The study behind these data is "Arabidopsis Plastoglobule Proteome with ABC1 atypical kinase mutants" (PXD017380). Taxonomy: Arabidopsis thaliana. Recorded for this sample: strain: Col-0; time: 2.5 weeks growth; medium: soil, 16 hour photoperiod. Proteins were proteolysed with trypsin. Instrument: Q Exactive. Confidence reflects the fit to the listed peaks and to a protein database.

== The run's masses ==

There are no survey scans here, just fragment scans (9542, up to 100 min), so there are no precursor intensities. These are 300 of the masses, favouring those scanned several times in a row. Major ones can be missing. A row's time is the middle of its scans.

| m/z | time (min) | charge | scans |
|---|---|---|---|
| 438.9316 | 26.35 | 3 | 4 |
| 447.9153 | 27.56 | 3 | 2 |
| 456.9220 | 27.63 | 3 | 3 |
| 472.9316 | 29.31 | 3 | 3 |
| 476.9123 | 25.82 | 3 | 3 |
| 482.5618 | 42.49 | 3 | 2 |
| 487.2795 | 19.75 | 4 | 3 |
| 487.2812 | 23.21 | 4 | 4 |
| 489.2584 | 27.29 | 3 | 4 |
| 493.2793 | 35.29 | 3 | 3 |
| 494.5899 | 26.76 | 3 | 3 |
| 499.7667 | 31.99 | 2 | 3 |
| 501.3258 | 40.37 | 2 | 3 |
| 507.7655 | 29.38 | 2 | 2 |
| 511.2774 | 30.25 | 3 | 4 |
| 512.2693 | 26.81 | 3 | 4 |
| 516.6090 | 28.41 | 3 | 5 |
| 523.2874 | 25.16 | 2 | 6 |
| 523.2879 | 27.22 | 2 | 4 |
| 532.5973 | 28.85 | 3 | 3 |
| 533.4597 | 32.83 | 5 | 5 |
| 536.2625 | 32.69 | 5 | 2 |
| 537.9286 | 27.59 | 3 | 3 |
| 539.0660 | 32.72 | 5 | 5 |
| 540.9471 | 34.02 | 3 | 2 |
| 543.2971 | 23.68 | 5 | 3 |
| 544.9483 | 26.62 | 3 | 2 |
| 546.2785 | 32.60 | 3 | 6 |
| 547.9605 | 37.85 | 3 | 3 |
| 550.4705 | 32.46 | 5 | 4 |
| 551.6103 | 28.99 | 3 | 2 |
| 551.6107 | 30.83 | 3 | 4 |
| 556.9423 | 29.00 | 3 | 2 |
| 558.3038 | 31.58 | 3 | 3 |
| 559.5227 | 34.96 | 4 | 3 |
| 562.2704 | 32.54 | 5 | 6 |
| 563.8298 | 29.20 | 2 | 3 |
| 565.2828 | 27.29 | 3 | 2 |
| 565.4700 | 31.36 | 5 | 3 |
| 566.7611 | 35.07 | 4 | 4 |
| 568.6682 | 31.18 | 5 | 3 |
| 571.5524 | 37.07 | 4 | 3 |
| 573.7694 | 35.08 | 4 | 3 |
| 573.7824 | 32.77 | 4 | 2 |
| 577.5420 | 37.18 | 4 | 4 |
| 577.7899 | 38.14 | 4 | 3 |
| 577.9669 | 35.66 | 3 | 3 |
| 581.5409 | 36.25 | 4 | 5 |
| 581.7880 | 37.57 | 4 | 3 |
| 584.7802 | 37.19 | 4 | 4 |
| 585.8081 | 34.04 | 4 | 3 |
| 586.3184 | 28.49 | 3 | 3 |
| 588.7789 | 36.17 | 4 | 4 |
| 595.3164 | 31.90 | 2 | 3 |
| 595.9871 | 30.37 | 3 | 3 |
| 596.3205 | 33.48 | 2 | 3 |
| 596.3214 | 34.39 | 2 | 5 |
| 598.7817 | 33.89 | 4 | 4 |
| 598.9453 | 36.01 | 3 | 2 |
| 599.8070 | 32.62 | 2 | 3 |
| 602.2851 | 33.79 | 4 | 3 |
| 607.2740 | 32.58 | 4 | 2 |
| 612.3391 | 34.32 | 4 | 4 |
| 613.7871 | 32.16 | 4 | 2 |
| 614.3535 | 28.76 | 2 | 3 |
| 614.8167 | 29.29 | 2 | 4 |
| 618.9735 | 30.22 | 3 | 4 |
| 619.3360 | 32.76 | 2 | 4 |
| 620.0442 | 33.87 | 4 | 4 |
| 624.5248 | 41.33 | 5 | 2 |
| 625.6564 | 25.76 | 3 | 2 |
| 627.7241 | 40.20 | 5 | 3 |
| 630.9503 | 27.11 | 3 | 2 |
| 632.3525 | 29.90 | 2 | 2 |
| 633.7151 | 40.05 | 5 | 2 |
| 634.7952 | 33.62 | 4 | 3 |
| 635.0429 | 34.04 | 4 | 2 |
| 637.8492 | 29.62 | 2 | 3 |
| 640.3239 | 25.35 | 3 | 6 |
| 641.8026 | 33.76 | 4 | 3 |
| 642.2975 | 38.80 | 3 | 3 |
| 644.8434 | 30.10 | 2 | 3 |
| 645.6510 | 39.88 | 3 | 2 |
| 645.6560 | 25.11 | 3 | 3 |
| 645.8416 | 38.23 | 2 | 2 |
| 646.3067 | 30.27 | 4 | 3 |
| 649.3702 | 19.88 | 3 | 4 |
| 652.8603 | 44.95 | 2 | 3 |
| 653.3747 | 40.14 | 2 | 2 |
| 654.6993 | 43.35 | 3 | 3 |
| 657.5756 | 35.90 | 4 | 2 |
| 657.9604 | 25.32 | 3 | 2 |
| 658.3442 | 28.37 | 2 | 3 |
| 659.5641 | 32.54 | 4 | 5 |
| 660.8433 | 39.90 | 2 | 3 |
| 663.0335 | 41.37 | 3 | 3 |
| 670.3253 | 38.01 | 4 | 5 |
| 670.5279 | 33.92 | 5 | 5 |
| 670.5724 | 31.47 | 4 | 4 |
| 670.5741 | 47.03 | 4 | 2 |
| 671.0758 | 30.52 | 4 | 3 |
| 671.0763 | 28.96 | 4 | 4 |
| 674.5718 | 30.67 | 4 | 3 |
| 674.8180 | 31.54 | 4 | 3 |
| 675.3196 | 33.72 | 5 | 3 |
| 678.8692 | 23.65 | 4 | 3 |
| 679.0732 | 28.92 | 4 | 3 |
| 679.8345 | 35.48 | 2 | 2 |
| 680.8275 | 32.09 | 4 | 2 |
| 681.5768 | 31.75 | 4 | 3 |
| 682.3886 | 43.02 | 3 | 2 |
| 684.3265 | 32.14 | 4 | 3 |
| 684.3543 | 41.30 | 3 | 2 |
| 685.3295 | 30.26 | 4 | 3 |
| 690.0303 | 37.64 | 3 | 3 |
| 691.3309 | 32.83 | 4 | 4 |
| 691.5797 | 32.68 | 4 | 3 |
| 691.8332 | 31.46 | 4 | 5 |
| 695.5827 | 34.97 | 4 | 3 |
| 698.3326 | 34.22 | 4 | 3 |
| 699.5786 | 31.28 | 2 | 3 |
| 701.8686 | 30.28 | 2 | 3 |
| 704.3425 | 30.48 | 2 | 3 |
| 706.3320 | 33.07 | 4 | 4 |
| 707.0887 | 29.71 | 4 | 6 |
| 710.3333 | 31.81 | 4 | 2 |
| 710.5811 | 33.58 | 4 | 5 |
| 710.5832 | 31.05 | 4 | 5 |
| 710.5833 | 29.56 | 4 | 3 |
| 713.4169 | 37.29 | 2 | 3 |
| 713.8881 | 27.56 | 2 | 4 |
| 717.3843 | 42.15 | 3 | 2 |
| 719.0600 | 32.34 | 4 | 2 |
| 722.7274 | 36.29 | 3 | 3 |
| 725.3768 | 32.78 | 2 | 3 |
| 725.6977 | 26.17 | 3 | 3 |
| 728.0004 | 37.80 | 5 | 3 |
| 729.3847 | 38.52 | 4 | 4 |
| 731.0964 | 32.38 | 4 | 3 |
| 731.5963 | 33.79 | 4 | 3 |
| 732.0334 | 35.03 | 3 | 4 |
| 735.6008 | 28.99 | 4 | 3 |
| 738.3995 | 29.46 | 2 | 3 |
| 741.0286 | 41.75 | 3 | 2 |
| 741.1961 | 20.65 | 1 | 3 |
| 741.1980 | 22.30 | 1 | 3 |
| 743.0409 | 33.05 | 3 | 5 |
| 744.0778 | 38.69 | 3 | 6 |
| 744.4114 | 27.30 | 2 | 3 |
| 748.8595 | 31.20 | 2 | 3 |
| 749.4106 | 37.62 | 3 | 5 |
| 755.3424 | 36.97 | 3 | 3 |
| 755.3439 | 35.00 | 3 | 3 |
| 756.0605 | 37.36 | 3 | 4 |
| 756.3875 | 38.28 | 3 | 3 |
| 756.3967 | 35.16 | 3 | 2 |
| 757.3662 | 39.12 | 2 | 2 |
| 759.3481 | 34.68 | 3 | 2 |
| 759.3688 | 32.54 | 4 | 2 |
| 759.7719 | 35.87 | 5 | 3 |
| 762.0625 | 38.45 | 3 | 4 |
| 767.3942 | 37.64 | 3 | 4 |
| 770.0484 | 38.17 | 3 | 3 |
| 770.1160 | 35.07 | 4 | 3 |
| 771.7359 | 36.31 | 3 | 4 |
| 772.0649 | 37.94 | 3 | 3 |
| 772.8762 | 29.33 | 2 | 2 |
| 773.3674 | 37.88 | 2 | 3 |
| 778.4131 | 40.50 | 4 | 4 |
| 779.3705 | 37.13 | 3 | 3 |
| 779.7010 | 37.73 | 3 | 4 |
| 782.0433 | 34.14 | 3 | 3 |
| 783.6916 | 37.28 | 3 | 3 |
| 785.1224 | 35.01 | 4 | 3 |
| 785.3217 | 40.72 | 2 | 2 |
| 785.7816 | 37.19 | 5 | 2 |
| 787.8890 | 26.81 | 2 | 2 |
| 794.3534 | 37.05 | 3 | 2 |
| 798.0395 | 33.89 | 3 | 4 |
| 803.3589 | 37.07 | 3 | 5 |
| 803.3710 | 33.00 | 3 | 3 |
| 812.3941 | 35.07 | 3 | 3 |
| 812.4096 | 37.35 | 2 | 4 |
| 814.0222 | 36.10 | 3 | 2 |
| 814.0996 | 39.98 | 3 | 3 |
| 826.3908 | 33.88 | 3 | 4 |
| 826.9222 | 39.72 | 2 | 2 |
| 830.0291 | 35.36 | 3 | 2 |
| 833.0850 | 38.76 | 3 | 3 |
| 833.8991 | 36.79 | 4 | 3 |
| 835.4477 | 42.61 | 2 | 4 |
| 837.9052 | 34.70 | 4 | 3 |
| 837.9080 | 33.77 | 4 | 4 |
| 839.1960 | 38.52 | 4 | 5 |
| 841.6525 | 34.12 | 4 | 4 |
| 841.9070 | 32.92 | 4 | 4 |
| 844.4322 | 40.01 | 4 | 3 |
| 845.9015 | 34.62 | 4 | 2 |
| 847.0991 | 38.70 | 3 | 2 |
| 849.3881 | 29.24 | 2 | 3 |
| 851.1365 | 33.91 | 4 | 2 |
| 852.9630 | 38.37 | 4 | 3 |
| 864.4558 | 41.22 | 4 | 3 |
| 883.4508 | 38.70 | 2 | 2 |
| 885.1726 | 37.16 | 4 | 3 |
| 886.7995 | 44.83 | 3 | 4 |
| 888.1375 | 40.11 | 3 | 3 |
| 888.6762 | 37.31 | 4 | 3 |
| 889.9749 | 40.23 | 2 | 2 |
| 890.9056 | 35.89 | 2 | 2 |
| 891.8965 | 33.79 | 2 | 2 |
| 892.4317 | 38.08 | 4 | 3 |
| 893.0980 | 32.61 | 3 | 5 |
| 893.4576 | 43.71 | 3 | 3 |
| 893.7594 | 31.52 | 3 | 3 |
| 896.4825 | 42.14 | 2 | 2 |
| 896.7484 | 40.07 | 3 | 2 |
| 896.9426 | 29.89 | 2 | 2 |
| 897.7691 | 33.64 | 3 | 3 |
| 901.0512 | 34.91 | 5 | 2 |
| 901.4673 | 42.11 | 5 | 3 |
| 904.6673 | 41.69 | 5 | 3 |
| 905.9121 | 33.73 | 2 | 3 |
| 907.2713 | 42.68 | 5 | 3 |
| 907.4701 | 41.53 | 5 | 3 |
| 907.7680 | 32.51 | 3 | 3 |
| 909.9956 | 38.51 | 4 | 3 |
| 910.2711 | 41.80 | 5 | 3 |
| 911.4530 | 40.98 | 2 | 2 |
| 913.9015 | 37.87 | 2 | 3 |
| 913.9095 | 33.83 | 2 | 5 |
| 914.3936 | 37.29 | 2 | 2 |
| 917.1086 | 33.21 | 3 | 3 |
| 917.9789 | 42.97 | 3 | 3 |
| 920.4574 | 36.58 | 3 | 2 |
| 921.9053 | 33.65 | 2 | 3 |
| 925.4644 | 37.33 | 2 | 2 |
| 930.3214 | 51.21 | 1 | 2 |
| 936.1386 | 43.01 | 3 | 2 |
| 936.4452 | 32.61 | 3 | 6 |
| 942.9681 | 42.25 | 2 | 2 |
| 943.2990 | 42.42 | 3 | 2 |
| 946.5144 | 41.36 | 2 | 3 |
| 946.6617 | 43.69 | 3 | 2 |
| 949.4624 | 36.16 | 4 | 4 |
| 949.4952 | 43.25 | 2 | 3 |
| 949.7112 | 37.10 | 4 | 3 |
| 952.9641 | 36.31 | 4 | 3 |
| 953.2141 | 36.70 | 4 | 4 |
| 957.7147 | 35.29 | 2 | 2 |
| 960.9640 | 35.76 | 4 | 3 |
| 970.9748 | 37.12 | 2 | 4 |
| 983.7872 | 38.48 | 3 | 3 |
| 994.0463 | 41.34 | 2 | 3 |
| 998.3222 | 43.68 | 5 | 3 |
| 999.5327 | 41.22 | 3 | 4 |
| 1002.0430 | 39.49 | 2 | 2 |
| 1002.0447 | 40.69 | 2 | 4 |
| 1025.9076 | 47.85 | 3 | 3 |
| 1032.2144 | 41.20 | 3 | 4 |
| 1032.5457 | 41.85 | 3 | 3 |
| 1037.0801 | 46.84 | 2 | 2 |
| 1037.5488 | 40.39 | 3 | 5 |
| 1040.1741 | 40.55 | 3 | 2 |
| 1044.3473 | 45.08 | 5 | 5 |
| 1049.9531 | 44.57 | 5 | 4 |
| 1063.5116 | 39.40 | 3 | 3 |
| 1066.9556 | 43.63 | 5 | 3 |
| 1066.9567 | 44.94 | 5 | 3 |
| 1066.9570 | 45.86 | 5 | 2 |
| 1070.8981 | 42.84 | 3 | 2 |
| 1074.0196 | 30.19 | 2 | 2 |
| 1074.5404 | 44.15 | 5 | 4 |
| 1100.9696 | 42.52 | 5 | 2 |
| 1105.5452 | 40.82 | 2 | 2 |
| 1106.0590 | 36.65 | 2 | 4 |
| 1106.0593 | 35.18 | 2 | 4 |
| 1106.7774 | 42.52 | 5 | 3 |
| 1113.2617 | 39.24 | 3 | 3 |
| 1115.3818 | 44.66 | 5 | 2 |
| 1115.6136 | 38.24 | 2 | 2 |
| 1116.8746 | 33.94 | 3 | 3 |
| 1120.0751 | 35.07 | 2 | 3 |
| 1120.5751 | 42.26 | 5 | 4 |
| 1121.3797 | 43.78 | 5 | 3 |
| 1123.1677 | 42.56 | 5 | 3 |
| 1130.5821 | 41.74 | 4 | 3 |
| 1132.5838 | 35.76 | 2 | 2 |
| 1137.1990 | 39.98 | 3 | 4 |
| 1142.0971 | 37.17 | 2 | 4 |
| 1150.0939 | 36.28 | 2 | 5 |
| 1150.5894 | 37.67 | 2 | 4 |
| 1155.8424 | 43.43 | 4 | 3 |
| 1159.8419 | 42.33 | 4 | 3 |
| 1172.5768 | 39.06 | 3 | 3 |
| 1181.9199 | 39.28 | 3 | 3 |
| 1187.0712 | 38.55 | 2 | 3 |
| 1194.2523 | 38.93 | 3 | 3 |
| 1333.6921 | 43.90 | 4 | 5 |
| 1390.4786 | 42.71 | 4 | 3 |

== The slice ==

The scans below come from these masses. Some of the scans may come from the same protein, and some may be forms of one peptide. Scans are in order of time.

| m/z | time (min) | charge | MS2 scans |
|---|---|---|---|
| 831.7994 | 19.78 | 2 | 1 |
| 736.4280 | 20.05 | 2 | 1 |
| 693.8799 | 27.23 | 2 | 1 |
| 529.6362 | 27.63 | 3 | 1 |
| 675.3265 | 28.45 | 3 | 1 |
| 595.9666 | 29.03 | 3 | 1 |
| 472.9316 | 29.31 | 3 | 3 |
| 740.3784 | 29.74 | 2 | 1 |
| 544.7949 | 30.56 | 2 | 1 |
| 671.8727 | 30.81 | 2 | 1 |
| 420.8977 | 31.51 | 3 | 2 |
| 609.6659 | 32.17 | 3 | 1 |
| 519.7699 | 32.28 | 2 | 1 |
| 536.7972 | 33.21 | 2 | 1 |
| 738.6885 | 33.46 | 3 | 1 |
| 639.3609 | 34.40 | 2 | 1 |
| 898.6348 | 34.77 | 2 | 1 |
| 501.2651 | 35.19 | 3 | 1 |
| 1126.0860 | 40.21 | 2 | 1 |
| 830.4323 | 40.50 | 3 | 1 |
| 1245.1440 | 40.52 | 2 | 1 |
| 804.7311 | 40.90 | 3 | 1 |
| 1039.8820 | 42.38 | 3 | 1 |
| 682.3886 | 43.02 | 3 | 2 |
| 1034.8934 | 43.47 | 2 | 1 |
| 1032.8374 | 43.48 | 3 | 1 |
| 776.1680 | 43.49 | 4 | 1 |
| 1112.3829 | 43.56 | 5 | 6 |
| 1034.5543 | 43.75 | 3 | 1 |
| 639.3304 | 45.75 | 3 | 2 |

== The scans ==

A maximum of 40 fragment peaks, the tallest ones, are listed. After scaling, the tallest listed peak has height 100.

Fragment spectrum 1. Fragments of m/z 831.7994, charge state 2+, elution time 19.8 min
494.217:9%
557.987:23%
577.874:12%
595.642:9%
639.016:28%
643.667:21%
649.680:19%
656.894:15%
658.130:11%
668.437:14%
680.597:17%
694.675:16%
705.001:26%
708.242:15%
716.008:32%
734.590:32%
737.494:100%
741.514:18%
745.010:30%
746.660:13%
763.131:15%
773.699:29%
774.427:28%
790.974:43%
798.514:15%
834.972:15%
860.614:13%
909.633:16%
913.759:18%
Match: unknown

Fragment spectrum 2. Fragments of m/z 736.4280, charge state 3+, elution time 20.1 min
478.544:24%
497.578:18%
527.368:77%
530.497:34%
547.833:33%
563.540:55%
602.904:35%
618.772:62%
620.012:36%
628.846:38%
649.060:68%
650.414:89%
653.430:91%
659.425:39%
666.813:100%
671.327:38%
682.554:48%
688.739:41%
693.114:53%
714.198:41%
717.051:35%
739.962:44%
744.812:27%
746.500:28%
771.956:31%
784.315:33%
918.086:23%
Match: unassigned

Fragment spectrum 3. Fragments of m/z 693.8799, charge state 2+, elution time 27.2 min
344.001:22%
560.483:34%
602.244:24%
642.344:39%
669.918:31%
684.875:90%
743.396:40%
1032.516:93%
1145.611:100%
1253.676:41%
Match: QLLSTTTPTEPAK 0.90
Protein: Uncharacterized protein (At5g28740, A0A178ULT4)
Fragment matches:
642.344 y6
684.875 precursor-H2O²⁺
743.396 y7
1032.516 y10
1145.611 y11

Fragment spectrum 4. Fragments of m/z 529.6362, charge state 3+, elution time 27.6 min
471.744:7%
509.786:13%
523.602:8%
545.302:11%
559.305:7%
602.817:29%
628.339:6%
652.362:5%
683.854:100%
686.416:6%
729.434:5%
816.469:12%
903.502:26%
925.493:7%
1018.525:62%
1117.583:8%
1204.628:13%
Match: IIGVSVDSSGK[Carbamidomethyl]QALR 0.70
Protein: Glycine dehydrogenase (decarboxylating) 2, mitochondrial (GLDP2, O80988), if the peptide is right
Fragment matches:
559.305 y10²⁺
602.817 y11²⁺
652.362 y12²⁺
729.434 y6
816.469 y7
903.502 y8
1018.525 y9
1117.583 y10
1204.628 y11

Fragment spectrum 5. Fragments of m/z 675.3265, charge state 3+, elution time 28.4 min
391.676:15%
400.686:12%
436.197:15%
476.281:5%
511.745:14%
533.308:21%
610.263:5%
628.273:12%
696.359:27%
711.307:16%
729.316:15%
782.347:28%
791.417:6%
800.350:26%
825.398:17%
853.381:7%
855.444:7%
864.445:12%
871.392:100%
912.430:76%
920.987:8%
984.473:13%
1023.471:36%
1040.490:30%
Match: ASSHSSATAALQSEYGLSEK 0.90
Protein: DNA gyrase subunit A, chloroplastic/mitochondrial (GYRA, Q9CAF6)
Fragment matches:
391.676 b9-H2O²⁺
400.686 b9²⁺
436.197 b10²⁺
511.745 y9-H2O²⁺
610.263 b7-H2O
628.273 b7
696.359 y6
711.307 b8-H2O
729.316 b8
782.347 b9-H2O
800.350 b9
825.398 y7
853.381 b10-H2O
871.392 b10
912.430 y8
984.473 b11
1023.471 y9-NH3
1040.490 y9

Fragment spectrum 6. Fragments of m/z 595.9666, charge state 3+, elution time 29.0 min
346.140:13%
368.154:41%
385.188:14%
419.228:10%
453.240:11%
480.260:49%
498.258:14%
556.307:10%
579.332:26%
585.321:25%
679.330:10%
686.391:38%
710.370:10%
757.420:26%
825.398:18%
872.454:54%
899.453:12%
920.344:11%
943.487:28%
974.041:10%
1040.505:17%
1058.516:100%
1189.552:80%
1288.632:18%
Match: QAGGAIVMDADATSTLHK 0.90
Protein: Alanine--tRNA ligase (ALATS, P36428)
Fragment matches:
368.154 b5-NH3
385.188 b5
480.260 b6-H2O
498.258 b6
579.332 b7-H2O
686.391 y6
710.370 b8-H2O
757.420 y7
825.398 b9-H2O
872.454 y8
943.487 y9
1040.505 y10-H2O
1058.516 y10
1189.552 y11
1288.632 y12

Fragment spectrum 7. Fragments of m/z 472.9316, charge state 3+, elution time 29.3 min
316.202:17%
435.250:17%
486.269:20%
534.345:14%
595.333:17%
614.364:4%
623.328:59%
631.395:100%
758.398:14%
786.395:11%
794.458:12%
Match: RLESHYPVLFR 0.90
Protein: Glycine dehydrogenase (decarboxylating) 2, mitochondrial (GLDP2, O80988)
Fragment matches:
316.202 y5²⁺
486.269 b4
534.345 y4
595.333 a5
614.364 y5-NH3
623.328 b5
631.395 y5
758.398 a6
786.395 b6
794.458 y6

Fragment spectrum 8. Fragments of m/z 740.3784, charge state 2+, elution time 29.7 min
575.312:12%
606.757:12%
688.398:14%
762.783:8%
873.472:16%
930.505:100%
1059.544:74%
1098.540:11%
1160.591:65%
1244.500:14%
Match: VGYTEGGQLTEAVR 0.90
Protein: Chaperone protein ClpC1, chloroplastic (CLPC1, Q9FI56) (or a close relative)
Fragment matches:
575.312 y5
688.398 y6
873.472 y8
930.505 y9
1059.544 y10
1160.591 y11

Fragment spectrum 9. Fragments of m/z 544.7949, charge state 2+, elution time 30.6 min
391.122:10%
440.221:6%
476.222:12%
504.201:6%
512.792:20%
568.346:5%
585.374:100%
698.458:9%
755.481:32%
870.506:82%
Match: AM[Oxidation]DGLPVTIR 0.90
Protein: Pyruvate, phosphate dikinase 1, chloroplastic (PPDK, O23404)
Fragment matches:
512.792 precursor-CH4SO²⁺
568.346 y5-NH3
585.374 y5
698.458 y6
755.481 y7
870.506 y8

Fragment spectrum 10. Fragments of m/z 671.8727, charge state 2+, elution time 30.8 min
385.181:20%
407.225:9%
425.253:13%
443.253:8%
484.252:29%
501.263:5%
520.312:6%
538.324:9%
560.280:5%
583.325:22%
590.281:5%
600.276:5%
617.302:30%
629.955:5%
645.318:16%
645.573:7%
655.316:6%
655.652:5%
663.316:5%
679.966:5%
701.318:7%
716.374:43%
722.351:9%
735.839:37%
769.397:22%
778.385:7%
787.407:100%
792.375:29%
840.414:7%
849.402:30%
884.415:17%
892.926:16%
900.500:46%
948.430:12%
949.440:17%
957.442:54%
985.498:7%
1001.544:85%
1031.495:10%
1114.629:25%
Match: EVITLAVQQGER 0.99
Protein: Helicase ATP-binding domain-containing protein (AXX17_At5g33380, A0A178UJD5)
Fragment matches:
443.253 b4
538.324 b5-H2O
600.276 y5-NH3
617.302 y5
716.374 y6
769.397 y7-H2O
787.407 y7
900.500 y8
1001.544 y9
1114.629 y10

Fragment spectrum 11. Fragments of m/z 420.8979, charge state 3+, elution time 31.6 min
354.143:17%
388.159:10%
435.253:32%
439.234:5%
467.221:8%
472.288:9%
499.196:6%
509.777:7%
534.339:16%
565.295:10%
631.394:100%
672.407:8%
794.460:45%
Compared with scan 7, this peptide measures about 156.10 Da lighter. Recurring here: that scan's y4, y5 and y6. Shifted by that mass: scan 7's b5 to 467.221 (b4 here).
Match: LESHYPVLFR 0.90
Protein: Glycine dehydrogenase (decarboxylating) 2, mitochondrial (GLDP2, O80988)
Fragment matches:
354.143 internal ESH
388.159 internal SHY
467.221 b4
509.777 y8²⁺
534.339 y4
565.295 y9-H2O²⁺
631.394 y5
794.460 y6

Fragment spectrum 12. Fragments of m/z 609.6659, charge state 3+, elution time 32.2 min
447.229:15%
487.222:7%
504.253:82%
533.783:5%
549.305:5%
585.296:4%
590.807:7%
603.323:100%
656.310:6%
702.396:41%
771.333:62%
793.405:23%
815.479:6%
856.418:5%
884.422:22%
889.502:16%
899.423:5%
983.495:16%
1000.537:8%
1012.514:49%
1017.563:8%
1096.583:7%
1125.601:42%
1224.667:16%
Match: LKPPGEFGADIVVGSGQR 0.90
Protein: Glycine dehydrogenase (decarboxylating) 2, mitochondrial (GLDP2, O80988)
Fragment matches:
447.229 y4
487.222 y5-NH3
504.253 y5
603.323 y6
702.396 y7
793.405 y16²⁺
815.479 y8
1012.514 b10
1125.601 b11
1224.667 b12

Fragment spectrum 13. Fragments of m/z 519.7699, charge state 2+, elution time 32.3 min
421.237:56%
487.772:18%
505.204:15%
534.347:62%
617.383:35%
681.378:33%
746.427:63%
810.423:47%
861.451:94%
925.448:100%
Match: LDEM[Oxidation]IVFR 0.99
Protein: Chaperone protein ClpC1, chloroplastic (CLPC1, Q9FI56) (or a close relative)
Fragment matches:
487.772 precursor-CH4SO²⁺
505.204 b4
534.347 y4
617.383 y5-CH4SO
681.378 y5
746.427 y6-CH4SO
810.423 y6
861.451 y7-CH4SO
925.448 y7

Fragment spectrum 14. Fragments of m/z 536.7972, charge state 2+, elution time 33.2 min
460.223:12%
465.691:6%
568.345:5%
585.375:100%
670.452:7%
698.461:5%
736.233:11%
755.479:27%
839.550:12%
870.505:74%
Against scan 9, this peptide measures about 16.00 Da lighter. Recurring here: scan 9's y5, y6, y7 and y8.
Match: AMDGLPVTIR 0.90
Protein: Pyruvate, phosphate dikinase 1, chloroplastic (PPDK, O23404)
Fragment matches:
568.345 y5-NH3
585.375 y5
698.461 y6
755.479 y7
870.505 y8

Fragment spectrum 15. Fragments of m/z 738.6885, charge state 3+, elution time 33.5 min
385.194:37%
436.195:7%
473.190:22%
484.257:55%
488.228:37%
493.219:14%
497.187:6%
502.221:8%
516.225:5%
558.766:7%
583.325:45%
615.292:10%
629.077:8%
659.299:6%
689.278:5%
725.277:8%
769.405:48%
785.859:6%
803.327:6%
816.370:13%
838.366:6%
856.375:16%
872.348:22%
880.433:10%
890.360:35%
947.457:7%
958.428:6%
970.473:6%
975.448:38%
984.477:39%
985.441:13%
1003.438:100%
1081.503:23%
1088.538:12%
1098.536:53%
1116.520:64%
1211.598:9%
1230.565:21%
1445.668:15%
Match: not identified

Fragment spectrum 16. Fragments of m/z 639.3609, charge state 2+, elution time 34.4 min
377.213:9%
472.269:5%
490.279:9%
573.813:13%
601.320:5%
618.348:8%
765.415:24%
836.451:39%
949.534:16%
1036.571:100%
Match: LQSLAFQLTEK 0.99
Protein: Eukaryotic translation initiation factor 3 subunit C (TIF3C1, O49160)
Fragment matches:
573.813 y10-H2O²⁺
601.320 y5-NH3
618.348 y5
765.415 y6
836.451 y7
949.534 y8
1036.571 y9

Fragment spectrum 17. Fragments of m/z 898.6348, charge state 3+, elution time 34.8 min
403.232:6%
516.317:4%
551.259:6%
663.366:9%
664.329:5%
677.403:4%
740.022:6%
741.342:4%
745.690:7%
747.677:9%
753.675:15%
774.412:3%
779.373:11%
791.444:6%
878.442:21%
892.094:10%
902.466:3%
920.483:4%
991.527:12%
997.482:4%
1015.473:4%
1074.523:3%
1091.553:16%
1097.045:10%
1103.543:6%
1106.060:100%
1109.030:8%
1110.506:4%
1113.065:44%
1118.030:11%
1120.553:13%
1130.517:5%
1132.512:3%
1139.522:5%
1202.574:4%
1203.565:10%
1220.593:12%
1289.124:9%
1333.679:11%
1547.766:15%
Match: unknown

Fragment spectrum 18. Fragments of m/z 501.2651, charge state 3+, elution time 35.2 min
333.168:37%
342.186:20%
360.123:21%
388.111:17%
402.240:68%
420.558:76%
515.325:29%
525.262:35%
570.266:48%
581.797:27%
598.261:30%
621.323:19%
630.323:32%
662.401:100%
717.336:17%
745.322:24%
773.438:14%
Match: EIPLPHEFILNR + an aluminium ion in place of three protons (+23.958 Da) (site open) 0.90
Protein: Photosystem I P700 chlorophyll a apoprotein A1 (psaA, P56766)
Fragment matches:
402.240 y3
515.325 y4
525.262 y8²⁺
581.797 y9²⁺
621.323 y10-H2O²⁺
630.323 y10²⁺
662.401 y5
745.322 internal PLPHE[Cation:Al]F

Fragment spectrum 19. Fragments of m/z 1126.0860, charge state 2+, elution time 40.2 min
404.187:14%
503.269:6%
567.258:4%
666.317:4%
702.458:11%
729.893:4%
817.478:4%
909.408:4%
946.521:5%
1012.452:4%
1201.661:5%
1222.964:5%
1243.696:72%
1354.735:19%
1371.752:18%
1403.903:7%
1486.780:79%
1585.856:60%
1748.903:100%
Match: FQQVYVDQPTVEDTISILR 0.99
Protein: Chaperone protein ClpB3, chloroplastic (CLPB3, Q9LF37)
Fragment matches:
404.187 b3
503.269 b4
666.317 b5
702.458 y6
817.478 y7
946.521 y8
1243.696 y11
1354.735 y12-NH3
1371.752 y12
1486.780 y13
1585.856 y14
1748.903 y15

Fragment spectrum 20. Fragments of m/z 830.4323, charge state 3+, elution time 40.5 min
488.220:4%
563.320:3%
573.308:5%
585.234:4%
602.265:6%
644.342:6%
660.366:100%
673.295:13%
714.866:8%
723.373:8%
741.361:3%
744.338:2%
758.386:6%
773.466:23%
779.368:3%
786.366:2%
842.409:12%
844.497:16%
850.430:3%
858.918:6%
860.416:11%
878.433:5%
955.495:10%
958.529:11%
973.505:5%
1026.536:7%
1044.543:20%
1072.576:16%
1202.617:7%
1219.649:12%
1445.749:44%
Match: PVQFTAESLAPEFNNAIPSSLTR 0.99
Protein: Glycine dehydrogenase (decarboxylating) 2, mitochondrial (GLDP2, O80988)
Fragment matches:
488.220 internal PEFN
563.320 y5
573.308 b5
644.342 b6
660.366 y6
673.295 internal PEFNNA
714.866 y13-NH3²⁺
723.373 y13²⁺
773.466 y7
842.409 b8-H2O
844.497 y8
850.430 y16-NH3²⁺
860.416 b8
955.495 b9-H2O
958.529 y9
973.505 b9
1026.536 b10-H2O
1044.543 b10
1072.576 y10
1202.617 y11-NH3
1219.649 y11
1445.749 y13

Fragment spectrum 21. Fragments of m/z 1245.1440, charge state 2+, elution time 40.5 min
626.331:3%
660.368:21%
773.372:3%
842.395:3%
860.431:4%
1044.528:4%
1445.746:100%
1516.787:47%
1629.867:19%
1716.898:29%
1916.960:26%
Same neutral mass as scan 20, at another charge and at about the same time. The peaks in common include scan 20's b8, b10, y6 and y13.
Match: PVQFTAESLAPEFNNAIPSSLTR 0.90
Protein: Glycine dehydrogenase (decarboxylating) 2, mitochondrial (GLDP2, O80988)
Fragment matches:
626.331 b6-H2O
660.368 y6
773.372 b7
842.395 b8-H2O
860.431 b8
1044.528 b10
1445.746 y13
1516.787 y14
1629.867 y15
1716.898 y16
1916.960 y18

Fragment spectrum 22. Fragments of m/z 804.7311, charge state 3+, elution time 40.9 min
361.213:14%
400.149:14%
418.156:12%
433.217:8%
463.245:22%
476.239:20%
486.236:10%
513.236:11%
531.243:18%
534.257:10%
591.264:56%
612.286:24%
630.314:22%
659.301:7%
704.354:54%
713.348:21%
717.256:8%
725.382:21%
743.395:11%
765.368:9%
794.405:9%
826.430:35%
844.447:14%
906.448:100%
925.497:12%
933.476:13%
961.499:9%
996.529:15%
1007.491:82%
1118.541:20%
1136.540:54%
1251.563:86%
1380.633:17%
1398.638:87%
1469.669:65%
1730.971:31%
Match: LVDSNTITVAFDETTTLDDVDK 0.99
Protein: Glycine dehydrogenase (decarboxylating) 2, mitochondrial (GLDP2, O80988)
Fragment matches:
361.213 y3
418.156 internal DSNT
476.239 y4
591.264 y5
630.314 b6
704.354 y6
725.382 b7-H2O
743.395 b7
826.430 b8-H2O
844.447 b8
906.448 y8
925.497 b9-H2O
933.476 y17-H2O²⁺
996.529 b10-H2O
1007.491 y9
1118.541 y10-H2O
1136.540 y10
1251.563 y11
1380.633 y12-H2O
1398.638 y12
1469.669 y13

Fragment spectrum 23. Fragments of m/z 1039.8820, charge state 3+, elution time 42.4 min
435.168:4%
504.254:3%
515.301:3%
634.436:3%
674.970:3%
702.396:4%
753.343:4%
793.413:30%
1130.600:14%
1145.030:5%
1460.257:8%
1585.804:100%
Against scan 12, the neutral mass is about 1290.65 Da heavier. The peaks in common include that scan's y5, y7 and y16²⁺.
Match: VVM[Oxidation]ATDLLALTM[Oxidation]LKPPGEFGADIVVGSGQR 0.60
Protein: Glycine dehydrogenase (decarboxylating) 2, mitochondrial (GLDP2, O80988), if the peptide is right
Fragment matches:
504.254 y5
702.396 y7
793.413 y16²⁺
1460.257 y28²⁺
1585.804 y16

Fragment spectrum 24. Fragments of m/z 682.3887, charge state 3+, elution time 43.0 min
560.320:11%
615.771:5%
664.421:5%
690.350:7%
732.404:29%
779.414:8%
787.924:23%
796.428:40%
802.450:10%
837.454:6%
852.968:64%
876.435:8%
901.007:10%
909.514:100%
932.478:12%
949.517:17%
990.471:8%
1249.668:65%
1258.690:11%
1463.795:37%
Match: NILLQTIGDKFELWNLK 0.99
Protein: V-type proton ATPase subunit a3 (VHA-a3, Q8W4S4)
Fragment matches:
560.320 y4
732.404 y12²⁺
787.924 y13-NH3²⁺
796.428 y13²⁺
802.450 y6
852.968 y14²⁺
901.007 y15-NH3²⁺
909.514 y15²⁺
932.478 y7-NH3
949.517 y7
1249.668 y10
1463.795 y12

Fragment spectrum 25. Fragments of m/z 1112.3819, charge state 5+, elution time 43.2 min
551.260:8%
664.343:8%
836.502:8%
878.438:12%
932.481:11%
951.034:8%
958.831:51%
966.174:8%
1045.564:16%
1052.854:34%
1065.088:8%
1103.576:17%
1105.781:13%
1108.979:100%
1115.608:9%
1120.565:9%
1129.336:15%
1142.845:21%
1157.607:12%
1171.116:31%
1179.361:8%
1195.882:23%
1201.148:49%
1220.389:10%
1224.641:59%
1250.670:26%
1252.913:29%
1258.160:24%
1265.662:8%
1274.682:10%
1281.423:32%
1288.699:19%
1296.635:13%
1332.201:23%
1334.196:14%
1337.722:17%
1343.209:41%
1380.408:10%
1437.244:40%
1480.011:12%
Match: unknown

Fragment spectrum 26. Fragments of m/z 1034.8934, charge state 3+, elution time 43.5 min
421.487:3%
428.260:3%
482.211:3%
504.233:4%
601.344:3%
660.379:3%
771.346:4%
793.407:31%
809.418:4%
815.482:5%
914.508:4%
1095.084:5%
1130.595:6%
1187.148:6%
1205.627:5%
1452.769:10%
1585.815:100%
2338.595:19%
Match: VVMATDLLALTM[Oxidation]LKPPGEFGADIVVGSGQR isolated at M+1 0.55
Protein: Glycine dehydrogenase (decarboxylating) 2, mitochondrial (GLDP2, O80988), if the peptide is right
Fragment matches:
793.407 y16²⁺
815.482 y8
914.508 b9
1205.627 y12
1585.815 y16

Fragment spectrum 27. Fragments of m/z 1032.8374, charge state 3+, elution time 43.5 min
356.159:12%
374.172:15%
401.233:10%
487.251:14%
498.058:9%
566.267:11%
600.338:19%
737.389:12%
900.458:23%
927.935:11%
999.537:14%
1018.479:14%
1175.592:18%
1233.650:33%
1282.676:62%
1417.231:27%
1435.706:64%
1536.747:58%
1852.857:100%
Match: ATSNIC[Carbamidomethyl]TAQALLANMTAMYAVYHGPEGLK 0.90
Protein: Glycine dehydrogenase (decarboxylating) 2, mitochondrial (GLDP2, O80988)
Fragment matches:
356.159 b4-H2O
374.172 b4
487.251 b5
600.338 y6
737.389 y7
900.458 y8
999.537 y9
1018.479 b10
1233.650 y11
1435.706 y13
1536.747 y14
1852.857 y17

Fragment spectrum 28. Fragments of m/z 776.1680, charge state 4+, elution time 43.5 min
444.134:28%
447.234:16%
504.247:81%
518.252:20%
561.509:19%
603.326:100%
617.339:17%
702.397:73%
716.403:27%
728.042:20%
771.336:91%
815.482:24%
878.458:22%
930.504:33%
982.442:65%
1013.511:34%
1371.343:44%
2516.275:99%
Match: VVMATDLLALTM[Oxidation]LKPPGEFGADIVVGSGQR 0.30; VVM[Oxidation]ATDLLALTMLKPPGEFGADIVVGSGQR 0.30
The peaks do not settle the modification site.
Protein: Glycine dehydrogenase (decarboxylating) 2, mitochondrial (GLDP2, O80988), if the peptide is right
Fragment matches for the leading candidate:
447.234 y4
504.247 y5
603.326 y6
702.397 y7
815.482 y8
930.504 y9

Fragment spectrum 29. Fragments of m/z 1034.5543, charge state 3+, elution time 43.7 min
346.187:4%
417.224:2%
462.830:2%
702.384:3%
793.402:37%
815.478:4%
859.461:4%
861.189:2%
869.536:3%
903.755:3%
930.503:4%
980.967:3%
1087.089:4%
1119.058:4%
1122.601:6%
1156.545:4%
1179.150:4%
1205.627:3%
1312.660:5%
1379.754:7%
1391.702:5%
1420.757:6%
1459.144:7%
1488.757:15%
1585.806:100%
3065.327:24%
Against scan 12, the neutral mass is about 1274.67 Da heavier. The peaks in common include scan 12's y7, y8 and y16²⁺.
Match: VVM[Oxidation]ATDLLALTMLKPPGEFGADIVVGSGQR 0.90
Protein: Glycine dehydrogenase (decarboxylating) 2, mitochondrial (GLDP2, O80988)
Fragment matches:
346.187 b3
417.224 b4
702.384 y7
793.402 y16²⁺
815.478 y8
859.461 b8
930.503 b9
1205.627 y12
1391.702 y14
1488.757 y15
1585.806 y16

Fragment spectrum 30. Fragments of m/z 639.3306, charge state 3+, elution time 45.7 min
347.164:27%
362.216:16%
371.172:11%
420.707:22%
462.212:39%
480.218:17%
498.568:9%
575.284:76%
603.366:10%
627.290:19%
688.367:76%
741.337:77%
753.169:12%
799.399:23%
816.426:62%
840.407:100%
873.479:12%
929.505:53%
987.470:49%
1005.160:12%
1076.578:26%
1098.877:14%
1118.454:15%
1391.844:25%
Match: AHGDVFNVFLQILDDGR 0.99
Protein: Chaperone protein ClpB3, chloroplastic (CLPB3, Q9LF37)
Fragment matches:
347.164 y3
371.172 b7²⁺
420.707 b8²⁺
462.212 b5-H2O
480.218 b5
575.284 y5
627.290 b6
688.367 y6
741.337 b7
799.399 y7-NH3
816.426 y7
840.407 b8
929.505 y8
987.470 b9
1076.578 y9

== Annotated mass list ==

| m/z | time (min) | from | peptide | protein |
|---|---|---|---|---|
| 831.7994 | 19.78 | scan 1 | unknown | - |
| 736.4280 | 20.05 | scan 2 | unknown | - |
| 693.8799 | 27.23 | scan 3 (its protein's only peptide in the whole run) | QLLSTTTPTEPAK | Uncharacterized protein (A0A178ULT4) (rests on one peptide) |
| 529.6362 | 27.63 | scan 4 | IIGVSVDSSGK[Carbamidomethyl]QALR (uncertain) | GLDP2, if the peptide is right |
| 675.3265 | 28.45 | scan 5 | ASSHSSATAALQSEYGLSEK | GYRA |
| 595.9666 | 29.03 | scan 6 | QAGGAIVMDADATSTLHK | ALATS |
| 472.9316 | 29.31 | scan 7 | RLESHYPVLFR | GLDP2 |
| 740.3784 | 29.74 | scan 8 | VGYTEGGQLTEAVR | CLPC1 (or a close relative) |
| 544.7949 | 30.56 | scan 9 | AM[Oxidation]DGLPVTIR | PPDK |
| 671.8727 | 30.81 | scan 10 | EVITLAVQQGER | Helicase ATP-binding domain-containing protein (A0A178UJD5) |
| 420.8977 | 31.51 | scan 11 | LESHYPVLFR | GLDP2 |
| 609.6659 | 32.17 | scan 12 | LKPPGEFGADIVVGSGQR | GLDP2 |
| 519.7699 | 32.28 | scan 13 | LDEM[Oxidation]IVFR | CLPC1 (or a close relative) |
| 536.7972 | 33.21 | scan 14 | AMDGLPVTIR | PPDK |
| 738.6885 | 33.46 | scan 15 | unknown | - |
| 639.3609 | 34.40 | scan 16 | LQSLAFQLTEK | TIF3C1 |
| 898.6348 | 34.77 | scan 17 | unknown | - |
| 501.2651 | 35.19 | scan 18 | EIPLPHEFILNR and an aluminium ion in place of three protons (+23.958 Da), position not fixed by the fragments | psaA |
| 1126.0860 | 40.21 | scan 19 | FQQVYVDQPTVEDTISILR | CLPB3 |
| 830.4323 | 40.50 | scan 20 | PVQFTAESLAPEFNNAIPSSLTR | GLDP2 |
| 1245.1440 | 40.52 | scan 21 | PVQFTAESLAPEFNNAIPSSLTR | GLDP2 |
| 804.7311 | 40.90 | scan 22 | LVDSNTITVAFDETTTLDDVDK | GLDP2 |
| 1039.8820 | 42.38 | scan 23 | VVM[Oxidation]ATDLLALTM[Oxidation]LKPPGEFGADIVVGSGQR (uncertain) | GLDP2, if the peptide is right |
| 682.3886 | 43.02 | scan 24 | NILLQTIGDKFELWNLK | VHA-a3 |
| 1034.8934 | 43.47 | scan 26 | VVMATDLLALTM[Oxidation]LKPPGEFGADIVVGSGQR isolated at M+1 (uncertain) | GLDP2, if the peptide is right |
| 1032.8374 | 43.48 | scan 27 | ATSNIC[Carbamidomethyl]TAQALLANMTAMYAVYHGPEGLK | GLDP2 |
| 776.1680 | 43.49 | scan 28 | VVMATDLLALTM[Oxidation]LKPPGEFGADIVVGSGQR (only a guess) | GLDP2, if the peptide is right |
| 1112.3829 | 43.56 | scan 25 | unknown | - |
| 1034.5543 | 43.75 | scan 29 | VVM[Oxidation]ATDLLALTMLKPPGEFGADIVVGSGQR | GLDP2 |
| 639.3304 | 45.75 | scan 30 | AHGDVFNVFLQILDDGR | CLPB3 |

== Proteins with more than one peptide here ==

- Scans 7, 11, 12, 20, 21, 22, 27 and 29: 7 peptides of Glycine dehydrogenase (decarboxylating) 2, mitochondrial (GLDP2, O80988). These scans cover residues 316-345, 403-431, 488-509, 519-541 and 872-882 of its 1044 residues. Scans 4, 23, 26 and 28 may belong here too.
- Scans 8 and 13: 2 peptides of Chaperone protein ClpC1, chloroplastic (CLPC1, Q9FI56). These scans cover residues 694-707 and 808-815 of its 929 residues. Each could also come from a close relative.
- Scans 19 and 30: 2 peptides of Chaperone protein ClpB3, chloroplastic (CLPB3, Q9LF37). These scans cover residues 409-427 and 762-778 of its 968 residues.